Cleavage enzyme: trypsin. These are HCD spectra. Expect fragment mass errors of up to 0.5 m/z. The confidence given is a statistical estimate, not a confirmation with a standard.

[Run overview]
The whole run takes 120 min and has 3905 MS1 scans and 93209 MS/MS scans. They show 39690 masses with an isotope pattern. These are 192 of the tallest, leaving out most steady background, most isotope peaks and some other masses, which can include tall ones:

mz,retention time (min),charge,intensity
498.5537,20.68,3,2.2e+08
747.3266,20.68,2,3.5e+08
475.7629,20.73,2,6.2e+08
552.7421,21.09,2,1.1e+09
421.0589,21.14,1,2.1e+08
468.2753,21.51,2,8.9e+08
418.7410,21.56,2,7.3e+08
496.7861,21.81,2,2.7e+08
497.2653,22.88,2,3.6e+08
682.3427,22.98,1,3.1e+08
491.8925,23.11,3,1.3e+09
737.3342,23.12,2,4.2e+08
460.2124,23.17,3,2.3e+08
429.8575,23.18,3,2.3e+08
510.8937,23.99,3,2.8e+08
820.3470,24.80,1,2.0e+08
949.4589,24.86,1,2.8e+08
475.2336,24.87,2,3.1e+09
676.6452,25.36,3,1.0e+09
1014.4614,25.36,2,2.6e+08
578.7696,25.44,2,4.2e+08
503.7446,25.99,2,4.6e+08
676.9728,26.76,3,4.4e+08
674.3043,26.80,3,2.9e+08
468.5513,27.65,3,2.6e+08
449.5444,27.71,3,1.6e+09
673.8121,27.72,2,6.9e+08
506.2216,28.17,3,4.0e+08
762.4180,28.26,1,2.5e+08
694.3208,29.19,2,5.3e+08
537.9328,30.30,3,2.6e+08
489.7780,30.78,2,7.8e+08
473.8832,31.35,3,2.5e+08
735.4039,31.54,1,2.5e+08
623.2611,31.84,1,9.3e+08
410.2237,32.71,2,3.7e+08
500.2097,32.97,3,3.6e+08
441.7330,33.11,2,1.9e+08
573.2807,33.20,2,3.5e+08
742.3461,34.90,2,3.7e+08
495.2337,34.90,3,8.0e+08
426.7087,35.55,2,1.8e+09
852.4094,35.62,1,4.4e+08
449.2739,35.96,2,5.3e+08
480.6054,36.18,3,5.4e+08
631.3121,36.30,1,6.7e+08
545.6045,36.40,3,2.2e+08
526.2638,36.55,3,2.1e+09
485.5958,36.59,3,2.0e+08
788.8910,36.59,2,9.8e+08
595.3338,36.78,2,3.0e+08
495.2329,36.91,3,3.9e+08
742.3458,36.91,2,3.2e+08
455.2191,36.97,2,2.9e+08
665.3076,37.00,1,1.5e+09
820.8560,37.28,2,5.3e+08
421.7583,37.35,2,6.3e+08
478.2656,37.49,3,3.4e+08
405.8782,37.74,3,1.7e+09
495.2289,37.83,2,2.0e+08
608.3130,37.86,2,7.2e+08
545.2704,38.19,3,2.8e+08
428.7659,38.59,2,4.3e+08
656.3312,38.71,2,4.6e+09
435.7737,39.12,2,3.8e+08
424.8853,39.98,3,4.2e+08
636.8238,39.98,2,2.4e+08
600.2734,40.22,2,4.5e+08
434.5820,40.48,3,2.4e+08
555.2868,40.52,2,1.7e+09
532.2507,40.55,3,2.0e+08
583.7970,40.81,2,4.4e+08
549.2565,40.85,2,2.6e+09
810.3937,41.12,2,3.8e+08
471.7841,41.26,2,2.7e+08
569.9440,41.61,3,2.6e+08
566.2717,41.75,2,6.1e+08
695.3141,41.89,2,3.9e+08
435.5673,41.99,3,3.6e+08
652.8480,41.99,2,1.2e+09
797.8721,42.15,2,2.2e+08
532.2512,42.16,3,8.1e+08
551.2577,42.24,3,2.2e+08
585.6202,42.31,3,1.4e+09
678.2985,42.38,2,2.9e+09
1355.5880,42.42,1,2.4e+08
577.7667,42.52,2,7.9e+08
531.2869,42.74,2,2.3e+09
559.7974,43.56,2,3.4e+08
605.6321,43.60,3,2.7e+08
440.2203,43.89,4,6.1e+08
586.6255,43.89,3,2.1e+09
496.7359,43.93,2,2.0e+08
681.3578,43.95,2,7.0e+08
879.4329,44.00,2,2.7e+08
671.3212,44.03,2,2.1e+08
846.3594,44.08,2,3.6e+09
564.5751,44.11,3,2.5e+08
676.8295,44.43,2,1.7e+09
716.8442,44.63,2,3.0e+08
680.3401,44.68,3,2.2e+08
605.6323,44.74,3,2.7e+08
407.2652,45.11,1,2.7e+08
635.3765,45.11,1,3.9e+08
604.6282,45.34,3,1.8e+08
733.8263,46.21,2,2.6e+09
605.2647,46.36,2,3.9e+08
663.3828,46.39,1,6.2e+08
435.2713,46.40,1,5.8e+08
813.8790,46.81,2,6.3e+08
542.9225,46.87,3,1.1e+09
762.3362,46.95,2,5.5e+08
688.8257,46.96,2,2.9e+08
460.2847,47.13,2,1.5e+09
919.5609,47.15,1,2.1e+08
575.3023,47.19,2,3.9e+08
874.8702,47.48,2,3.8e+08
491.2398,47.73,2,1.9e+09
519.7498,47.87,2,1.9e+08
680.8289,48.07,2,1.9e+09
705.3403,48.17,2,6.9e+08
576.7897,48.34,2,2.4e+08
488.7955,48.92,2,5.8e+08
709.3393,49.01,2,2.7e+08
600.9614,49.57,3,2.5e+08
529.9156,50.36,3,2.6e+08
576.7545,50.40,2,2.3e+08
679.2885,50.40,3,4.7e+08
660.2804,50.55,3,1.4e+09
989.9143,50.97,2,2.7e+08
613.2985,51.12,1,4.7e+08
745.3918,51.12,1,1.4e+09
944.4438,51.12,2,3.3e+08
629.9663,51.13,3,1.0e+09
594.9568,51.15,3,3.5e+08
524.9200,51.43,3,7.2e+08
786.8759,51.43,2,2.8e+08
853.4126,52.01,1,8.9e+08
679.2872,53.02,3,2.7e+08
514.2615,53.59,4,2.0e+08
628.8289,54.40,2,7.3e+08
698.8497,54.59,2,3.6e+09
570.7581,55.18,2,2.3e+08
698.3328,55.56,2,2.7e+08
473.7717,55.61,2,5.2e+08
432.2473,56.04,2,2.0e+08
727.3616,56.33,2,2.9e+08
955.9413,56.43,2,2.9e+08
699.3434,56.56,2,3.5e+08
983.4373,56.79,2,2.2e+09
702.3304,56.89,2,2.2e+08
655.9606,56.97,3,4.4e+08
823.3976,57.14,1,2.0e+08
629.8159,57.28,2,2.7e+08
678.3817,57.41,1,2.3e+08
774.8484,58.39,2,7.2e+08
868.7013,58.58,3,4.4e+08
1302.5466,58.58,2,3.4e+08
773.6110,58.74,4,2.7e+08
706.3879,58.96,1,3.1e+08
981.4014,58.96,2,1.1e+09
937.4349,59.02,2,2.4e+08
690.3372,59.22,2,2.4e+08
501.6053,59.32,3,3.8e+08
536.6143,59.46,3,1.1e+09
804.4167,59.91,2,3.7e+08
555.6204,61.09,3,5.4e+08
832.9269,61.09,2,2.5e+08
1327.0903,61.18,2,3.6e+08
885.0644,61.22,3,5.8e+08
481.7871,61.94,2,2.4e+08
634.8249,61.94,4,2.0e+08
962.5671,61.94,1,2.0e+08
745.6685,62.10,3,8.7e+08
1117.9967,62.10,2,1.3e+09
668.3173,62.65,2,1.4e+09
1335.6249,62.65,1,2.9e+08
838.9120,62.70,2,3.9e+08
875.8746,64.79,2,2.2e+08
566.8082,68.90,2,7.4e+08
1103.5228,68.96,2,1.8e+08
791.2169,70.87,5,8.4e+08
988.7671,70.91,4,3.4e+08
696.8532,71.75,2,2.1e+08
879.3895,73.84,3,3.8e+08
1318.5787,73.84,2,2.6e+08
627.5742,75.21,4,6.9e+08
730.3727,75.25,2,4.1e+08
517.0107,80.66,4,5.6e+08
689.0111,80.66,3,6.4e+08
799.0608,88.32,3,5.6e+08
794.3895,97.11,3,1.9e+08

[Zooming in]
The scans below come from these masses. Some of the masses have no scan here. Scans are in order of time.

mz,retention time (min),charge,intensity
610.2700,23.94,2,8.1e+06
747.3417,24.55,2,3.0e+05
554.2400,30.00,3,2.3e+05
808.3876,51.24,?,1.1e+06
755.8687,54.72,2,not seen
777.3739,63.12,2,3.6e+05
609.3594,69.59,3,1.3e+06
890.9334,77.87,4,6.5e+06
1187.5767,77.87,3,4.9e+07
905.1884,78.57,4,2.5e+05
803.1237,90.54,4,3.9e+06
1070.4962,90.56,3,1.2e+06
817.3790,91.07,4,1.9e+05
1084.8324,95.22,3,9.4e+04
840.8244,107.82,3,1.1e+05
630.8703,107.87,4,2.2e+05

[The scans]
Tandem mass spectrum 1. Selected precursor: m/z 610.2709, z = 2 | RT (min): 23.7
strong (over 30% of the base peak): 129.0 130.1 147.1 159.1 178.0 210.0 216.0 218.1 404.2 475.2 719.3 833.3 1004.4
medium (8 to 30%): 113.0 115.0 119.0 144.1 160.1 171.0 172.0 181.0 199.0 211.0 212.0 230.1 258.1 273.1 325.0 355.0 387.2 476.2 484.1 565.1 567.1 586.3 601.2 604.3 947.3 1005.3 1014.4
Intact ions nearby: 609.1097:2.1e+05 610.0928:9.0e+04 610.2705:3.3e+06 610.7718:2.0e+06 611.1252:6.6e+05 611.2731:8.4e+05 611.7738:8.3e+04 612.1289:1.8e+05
Top candidate: TNGNNDEAWAK - firm
Interpreted peaks: y1-H2O 129.0; y2 218.1; y9 1004.4; immonium W 159.1; y3 404.2; y1 147.1; b2 216.0; y4 475.2; y7 833.3; y6 719.3; y5 604.3; y9 M+1 1005.3; b2-NH3 199.0; b3 273.1; y8 947.3; b4 or y3-NH3 387.2; y5-H2O 586.3; prec-H2O++ 601.2; b5-NH3 484.1; y4 M+1 476.2

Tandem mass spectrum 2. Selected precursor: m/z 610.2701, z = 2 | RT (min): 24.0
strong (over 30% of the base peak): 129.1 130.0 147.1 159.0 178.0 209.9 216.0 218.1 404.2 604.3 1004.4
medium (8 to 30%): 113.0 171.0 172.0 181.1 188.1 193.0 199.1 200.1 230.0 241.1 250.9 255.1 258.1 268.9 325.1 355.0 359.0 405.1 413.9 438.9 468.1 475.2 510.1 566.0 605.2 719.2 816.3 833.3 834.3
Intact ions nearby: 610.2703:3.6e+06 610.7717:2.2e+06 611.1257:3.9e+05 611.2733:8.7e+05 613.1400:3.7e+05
Same precursor as scan 1 and at about the same time. Shared peaks include scan 1's y1, y2, y3, y4, y5, y6, y7 and y9.
Top candidate: TNGNNDEAWAK - firm
Interpreted peaks: y1-H2O 129.1; y3 404.2; y2 218.1; y1 147.1; b2 216.0; y9 1004.4; y5 604.3; immonium W 159.0; y6 719.2; y4 475.2; y7 833.3; y5 M+1 605.2; b3-H2O 255.1; y7 M+1 834.3; a2 188.1; y2-H2O 200.1; b2-NH3 199.1; y3 M+1 405.1; a4 359.0; b8 816.3

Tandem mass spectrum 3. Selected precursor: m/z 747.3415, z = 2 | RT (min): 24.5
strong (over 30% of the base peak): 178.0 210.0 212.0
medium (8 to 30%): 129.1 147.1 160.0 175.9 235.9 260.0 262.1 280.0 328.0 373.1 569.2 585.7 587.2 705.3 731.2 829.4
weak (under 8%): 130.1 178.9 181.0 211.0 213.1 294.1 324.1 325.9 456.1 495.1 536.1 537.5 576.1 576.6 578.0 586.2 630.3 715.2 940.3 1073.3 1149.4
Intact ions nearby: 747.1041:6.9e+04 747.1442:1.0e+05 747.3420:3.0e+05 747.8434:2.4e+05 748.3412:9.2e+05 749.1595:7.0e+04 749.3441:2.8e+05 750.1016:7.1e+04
Top candidate: (-17.03)-QPDPDENKPVEDK - firm
Interpreted peaks: y5 587.2; y2 262.1; y10++ 585.7; y1-H2O 129.1; y5-H2O 569.2; y7 829.4; y3-H2O 373.1; y1 147.1; b5 536.1; y6 715.2; b3 324.1; y8-H2O 940.3; y9 1073.3; a2 181.0

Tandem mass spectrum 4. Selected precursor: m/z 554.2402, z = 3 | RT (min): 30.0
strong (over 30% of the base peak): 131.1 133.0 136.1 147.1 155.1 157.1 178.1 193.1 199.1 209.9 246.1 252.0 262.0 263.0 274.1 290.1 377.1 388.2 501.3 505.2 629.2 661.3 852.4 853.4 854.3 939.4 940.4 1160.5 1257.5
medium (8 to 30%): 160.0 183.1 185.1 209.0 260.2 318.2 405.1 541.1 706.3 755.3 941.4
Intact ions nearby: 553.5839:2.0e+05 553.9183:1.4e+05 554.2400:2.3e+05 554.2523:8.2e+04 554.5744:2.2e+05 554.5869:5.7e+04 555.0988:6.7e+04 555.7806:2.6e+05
Top candidate: NHC(+57.02)ETDDQC(+57.02)IGALK - firm
Interpreted peaks: y1 147.1; b2 252.0; y4 388.2; b9 1160.5; y6 661.3; y5 501.3; b4 541.1; y2 260.2

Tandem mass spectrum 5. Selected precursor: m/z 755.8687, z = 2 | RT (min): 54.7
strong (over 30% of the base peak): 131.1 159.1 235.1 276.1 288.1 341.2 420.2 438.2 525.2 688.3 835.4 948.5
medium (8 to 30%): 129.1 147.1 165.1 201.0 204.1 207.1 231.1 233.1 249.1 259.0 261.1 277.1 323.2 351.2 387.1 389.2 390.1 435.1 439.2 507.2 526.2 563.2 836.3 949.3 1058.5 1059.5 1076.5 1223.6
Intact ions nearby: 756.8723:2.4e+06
Top candidate: SAEFQLFYSPHGK - firm
Interpreted peaks: y4 438.2; b2 159.1; y7 835.4; b3 288.1; y8 948.5; y3 341.2; a2 131.1; y5 525.2; y6 688.3; y4-H2O 420.2; y7 M+1 836.3; y9-NH3 1059.5; y9 1076.5; y2 204.1; y1-H2O 129.1; y10 1223.6; b4 435.1; y4 M+1 439.2; y8 M+1 949.3; y1 147.1; y5-H2O 507.2; b5 563.2; y3-H2O 323.2; y9-H2O 1058.5; y5 M+1 526.2

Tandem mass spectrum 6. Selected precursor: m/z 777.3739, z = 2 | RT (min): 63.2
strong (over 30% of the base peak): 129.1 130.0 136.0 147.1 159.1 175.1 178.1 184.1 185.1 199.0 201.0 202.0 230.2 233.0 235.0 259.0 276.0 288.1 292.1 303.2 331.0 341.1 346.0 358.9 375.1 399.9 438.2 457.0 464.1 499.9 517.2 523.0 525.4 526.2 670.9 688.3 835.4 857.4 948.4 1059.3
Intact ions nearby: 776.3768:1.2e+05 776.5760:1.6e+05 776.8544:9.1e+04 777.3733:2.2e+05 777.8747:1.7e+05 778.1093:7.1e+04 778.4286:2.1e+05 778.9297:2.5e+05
Relative to scan 5, the neutral mass is about 43.01 Da heavier. The peaks in common include scan 5's y1, y3, y4, y5, y6, y7 and y8. Shifted by that mass: scan 5's b3 to 331.0.
Top candidate: (+43.01)-SAEFQLFYSPHGK - fair
Interpreted peaks: y4 438.2; y7 835.4; b3 331.0; y8 948.4; b2-H2O 184.1; y3 341.1; y6 688.3; y5 525.4; a3 303.2; y1-H2O 129.1; y1 147.1; immonium Y 136.0

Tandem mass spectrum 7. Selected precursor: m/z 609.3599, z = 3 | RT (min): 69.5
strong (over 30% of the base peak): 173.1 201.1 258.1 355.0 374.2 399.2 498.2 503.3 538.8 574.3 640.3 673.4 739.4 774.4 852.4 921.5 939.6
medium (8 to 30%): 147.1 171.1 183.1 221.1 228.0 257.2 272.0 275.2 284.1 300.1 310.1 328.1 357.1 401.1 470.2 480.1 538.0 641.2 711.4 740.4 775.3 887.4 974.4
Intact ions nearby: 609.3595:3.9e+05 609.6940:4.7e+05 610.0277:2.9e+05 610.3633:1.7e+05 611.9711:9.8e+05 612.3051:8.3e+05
Top candidate: KLPTEAVLSLTVAEVQK - firm
Interpreted peaks: y7 774.4; y5 574.3; b7 739.4; b6 640.3; y6 673.4; y3 374.2; y4 503.3; b9 939.6; y2-NH3 258.1; b8 852.4; y2-H2O 257.2; y2 275.2; y9 974.4; a7 711.4; y8 887.4; y7 M+1 775.3; b9++ 470.2; b7 M+1 740.4; y1 147.1; y3-NH3 357.1; b6 M+1 641.2; b4++ 221.1

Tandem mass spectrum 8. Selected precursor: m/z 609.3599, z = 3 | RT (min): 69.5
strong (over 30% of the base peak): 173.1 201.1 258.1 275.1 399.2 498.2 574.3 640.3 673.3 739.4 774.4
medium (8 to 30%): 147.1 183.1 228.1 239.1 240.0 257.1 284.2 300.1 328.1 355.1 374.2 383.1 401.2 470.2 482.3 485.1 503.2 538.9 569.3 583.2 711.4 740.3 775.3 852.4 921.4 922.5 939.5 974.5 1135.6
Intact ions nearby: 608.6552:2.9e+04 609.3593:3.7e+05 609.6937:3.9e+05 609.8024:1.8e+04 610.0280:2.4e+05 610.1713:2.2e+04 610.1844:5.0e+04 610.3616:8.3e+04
The same precursor as scan 7 and at about the same time. Recurring here: scan 7's y1, y2, y3, y4, y5, y6, y7 and y9.
Top candidate: KLPTEAVLSLTVAEVQK - firm
Interpreted peaks: y5 574.3; y7 774.4; b7 739.4; y6 673.3; b6 640.3; y2 275.1; y3 374.2; b9 939.5; y9 974.5; y4 503.2; b8 852.4; a7 711.4; b9-H2O 921.4; b7 M+1 740.3; y7 M+1 775.3; b9++ 470.2; y2-H2O 257.1; b11-H2O 1135.6; y4-H2O 485.1; b5 569.3; y1 147.1; b9-H2O M+1 922.5

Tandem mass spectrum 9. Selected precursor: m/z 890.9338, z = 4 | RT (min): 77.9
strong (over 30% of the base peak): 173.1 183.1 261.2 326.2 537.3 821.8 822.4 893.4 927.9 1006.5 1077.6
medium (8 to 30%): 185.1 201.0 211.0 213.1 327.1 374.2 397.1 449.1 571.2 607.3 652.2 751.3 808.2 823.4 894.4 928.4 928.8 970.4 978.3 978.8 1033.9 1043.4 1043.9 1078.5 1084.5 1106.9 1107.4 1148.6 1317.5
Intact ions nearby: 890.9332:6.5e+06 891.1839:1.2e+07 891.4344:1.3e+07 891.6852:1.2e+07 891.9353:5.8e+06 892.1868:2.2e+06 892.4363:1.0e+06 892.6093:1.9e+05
Top candidate: SIPLDPIAGYKEPAC(+57.02)DDPDTEQAALAAVDYINK - good
Interpreted peaks: y7 822.4; y8 893.4; a2 173.1; y2 261.2; y9 1006.5; b2-H2O 183.1; y4 537.3; y10 1077.6; y6 751.3; y3 374.2; y8 M+1 894.4; b2 201.0; y5 652.2; y7 M+1 823.4; y11 1148.6; b18++ 970.4

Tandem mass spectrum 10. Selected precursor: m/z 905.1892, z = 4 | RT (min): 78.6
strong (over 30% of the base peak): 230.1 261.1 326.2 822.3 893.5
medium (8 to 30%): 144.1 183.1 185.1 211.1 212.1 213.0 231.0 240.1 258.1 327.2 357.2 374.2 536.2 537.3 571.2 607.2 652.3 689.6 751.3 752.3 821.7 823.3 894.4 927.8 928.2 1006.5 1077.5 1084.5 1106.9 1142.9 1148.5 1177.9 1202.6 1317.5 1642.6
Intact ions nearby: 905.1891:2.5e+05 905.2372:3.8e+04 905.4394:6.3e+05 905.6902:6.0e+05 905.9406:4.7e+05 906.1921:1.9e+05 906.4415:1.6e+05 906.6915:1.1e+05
Top candidate: (+57.02)-SIPLDPIAGYKEPAC(+57.02)DDPDTEQAALAAVDYINK - speculative
Interpreted peaks: a2 230.1; y8 893.5; y7 822.3; y2 261.1; y9 1006.5; y10 1077.5; y5 652.3; b2 258.1; y4 537.3; y6 751.3; b20++ 1106.9; b11++ 607.2; y11 1148.5; b2-H2O 240.1; b10 1084.5; y3 374.2; y8 M+1 894.4; y7 M+1 823.3; y3-NH3 357.2; y6 M+1 752.3

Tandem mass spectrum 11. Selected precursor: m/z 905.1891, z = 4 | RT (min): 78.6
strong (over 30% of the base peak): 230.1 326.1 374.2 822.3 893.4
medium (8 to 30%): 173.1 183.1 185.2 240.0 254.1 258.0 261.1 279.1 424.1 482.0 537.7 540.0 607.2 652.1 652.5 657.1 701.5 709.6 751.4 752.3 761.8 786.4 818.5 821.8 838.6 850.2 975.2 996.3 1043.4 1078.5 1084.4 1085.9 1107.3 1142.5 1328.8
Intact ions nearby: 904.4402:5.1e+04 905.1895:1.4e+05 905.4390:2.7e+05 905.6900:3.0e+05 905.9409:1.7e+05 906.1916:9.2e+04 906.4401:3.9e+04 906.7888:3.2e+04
Top candidate: not identified

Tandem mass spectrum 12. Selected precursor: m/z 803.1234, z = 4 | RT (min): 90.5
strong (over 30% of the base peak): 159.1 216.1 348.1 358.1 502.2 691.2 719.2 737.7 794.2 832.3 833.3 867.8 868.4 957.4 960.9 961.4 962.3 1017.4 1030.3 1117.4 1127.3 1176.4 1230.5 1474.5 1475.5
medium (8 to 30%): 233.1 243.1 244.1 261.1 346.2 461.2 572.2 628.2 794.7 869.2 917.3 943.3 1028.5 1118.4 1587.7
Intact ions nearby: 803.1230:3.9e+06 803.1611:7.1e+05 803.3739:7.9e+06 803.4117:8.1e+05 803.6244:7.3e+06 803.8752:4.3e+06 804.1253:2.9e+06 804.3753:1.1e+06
Top candidate: KNSGDGC(+57.02)LESQLSVFLDEIC(+57.02)HETELSNK - firm
Interpreted peaks: b7 719.2; b8 832.3; y9 1117.4; y12 1474.5; y10 1230.5; y8 957.4; b8 M+1 833.3; y16++ 960.9; y14++ 867.8; b5 502.2; y3 348.1; b11 1176.4; y13++ 794.2; y12 M+1 1475.5; y6 691.2; y17++ 1017.4; b10-H2O 1030.3; b20++ 1127.3; y9 M+1 1118.4; y4 461.2; y2 261.1; y13 1587.7; y5-H2O 572.2; y2-NH3 244.1; y6++ 346.2; b9-H2O 943.3; b2 or y2-H2O 243.1

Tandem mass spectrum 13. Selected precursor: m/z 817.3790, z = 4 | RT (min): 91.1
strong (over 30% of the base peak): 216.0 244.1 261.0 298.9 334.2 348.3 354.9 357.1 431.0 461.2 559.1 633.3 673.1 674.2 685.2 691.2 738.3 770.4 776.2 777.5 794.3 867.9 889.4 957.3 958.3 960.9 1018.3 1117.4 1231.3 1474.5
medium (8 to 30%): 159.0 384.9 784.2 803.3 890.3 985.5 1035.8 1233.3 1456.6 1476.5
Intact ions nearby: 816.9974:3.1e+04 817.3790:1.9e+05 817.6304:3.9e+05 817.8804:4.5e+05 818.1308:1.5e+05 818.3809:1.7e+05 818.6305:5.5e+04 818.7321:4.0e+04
Top candidate: (+57.02)-KNSGDGC(+57.02)LESQLSVFLDEIC(+57.02)HETELSNK - speculative; alternatively KNSGD(+57.02)GC(+57.02)LESQLSVFLDEIC(+57.02)HETELSNK - speculative; alternatively K(+57.02)NSGDGC(+57.02)LESQLSVFLDEIC(+57.02)HETELSNK - speculative
The fragments leave the site open.
Interpreted peaks, taking the likeliest candidate: y14++ 867.9; y12 1474.5; b7 776.2; y8 957.3; y6 691.2; y9 1117.4; y16++ 960.9; y3 348.3; b9 1018.3; y4 461.2; b8 889.4; y2 261.0; y8 M+1 958.3; y13++ 794.3; b5 559.1; b11 1233.3; b8 M+1 890.3; y7-NH3 803.3; y12-H2O 1456.6

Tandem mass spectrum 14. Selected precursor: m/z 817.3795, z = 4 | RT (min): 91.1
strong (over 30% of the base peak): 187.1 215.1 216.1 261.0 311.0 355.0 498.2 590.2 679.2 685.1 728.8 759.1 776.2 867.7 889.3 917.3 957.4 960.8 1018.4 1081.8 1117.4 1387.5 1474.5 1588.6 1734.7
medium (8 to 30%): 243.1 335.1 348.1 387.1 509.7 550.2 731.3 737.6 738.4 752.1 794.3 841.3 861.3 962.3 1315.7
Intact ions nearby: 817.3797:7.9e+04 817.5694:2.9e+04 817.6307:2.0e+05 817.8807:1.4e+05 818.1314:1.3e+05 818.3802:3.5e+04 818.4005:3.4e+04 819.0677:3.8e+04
Top candidate: (+57.02)-KNSGDGC(+57.02)LESQLSVFLDEIC(+57.02)HETELSNK - speculative; alternatively KNSGD(+57.02)GC(+57.02)LESQLSVFLDEIC(+57.02)HETELSNK - speculative; alternatively K(+57.02)NSGDGC(+57.02)LESQLSVFLDEIC(+57.02)HETELSNK - speculative
The fragments leave the site open.
Interpreted peaks, taking the likeliest candidate: b7 776.2; b8 889.3; y8 957.4; y2 261.0; y12 1474.5; y16++ or y25+++ 960.8; b9 1018.4; y14 1734.7; y9 1117.4; y14++ 867.7; y5 590.2; y15++ 917.3; y18++ 1081.8; y12++ 737.6; y2-H2O 243.1; y3 348.1; y13++ 794.3; a8 861.3; b9++ 509.7; b3 387.1; y9-H2O++ 550.2

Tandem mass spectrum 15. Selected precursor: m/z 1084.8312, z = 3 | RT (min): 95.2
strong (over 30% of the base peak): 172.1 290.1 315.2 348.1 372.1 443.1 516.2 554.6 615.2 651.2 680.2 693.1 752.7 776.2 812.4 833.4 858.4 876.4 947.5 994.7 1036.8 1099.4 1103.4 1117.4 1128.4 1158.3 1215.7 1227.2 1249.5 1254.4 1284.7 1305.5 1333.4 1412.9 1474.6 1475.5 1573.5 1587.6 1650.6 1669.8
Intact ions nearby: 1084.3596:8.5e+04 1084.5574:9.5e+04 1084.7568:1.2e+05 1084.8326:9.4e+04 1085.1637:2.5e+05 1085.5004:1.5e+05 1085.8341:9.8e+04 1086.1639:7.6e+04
Top candidate: (+43.01)-KNSGDGC(+57.02)LESQLSVFLDEIC(+57.02)HETELSNK - speculative
Interpreted peaks: y12 1474.6; y3 348.1; y13 1587.6; b1 172.1; y11++ 680.2; y12 M+1 1475.5; b15++ 833.4; b17++ 947.5; y9 1117.4

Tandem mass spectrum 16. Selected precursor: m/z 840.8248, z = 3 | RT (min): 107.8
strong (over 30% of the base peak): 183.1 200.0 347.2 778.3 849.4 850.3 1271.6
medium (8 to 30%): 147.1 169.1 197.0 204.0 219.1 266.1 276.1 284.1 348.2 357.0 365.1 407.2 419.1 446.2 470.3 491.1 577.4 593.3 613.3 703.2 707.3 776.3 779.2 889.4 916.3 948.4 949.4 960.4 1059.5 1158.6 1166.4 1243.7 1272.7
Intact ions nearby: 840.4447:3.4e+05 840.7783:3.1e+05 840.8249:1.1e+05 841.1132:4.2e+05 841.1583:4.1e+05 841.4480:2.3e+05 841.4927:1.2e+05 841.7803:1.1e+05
Top candidate: FDRPFLIAVVLKDTQSIIFLGK - firm
Interpreted peaks: b11 1271.6; b8 960.4; b9 1059.5; y4-H2O 446.2; b16++ 916.3; b7 889.4; y2 204.0; y1 147.1; b10 1158.6; b11 M+1 1272.7; b3 419.1; b6 776.3; y5 577.4

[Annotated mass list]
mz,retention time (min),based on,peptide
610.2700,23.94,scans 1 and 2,TNGNNDEAWAK
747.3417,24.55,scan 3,(-17.03)-QPDPDENKPVEDK
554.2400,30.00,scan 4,NHC(+57.02)ETDDQC(+57.02)IGALK
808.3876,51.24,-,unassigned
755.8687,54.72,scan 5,SAEFQLFYSPHGK
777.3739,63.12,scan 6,(+43.01)-SAEFQLFYSPHGK (uncertain)
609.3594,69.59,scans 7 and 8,KLPTEAVLSLTVAEVQK
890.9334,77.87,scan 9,SIPLDPIAGYKEPAC(+57.02)DDPDTEQAALAAVDYINK
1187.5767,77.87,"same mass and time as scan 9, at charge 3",SIPLDPIAGYKEPAC(+57.02)DDPDTEQAALAAVDYINK
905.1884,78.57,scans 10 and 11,(+57.02)-SIPLDPIAGYKEPAC(+57.02)DDPDTEQAALAAVDYINK (only a guess)
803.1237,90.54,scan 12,KNSGDGC(+57.02)LESQLSVFLDEIC(+57.02)HETELSNK
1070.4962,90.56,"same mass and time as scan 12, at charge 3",KNSGDGC(+57.02)LESQLSVFLDEIC(+57.02)HETELSNK
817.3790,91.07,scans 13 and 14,(+57.02)-KNSGDGC(+57.02)LESQLSVFLDEIC(+57.02)HETELSNK (only a guess)
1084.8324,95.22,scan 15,(+43.01)-KNSGDGC(+57.02)LESQLSVFLDEIC(+57.02)HETELSNK (only a guess)
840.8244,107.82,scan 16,FDRPFLIAVVLKDTQSIIFLGK
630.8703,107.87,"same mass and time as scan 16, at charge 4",FDRPFLIAVVLKDTQSIIFLGK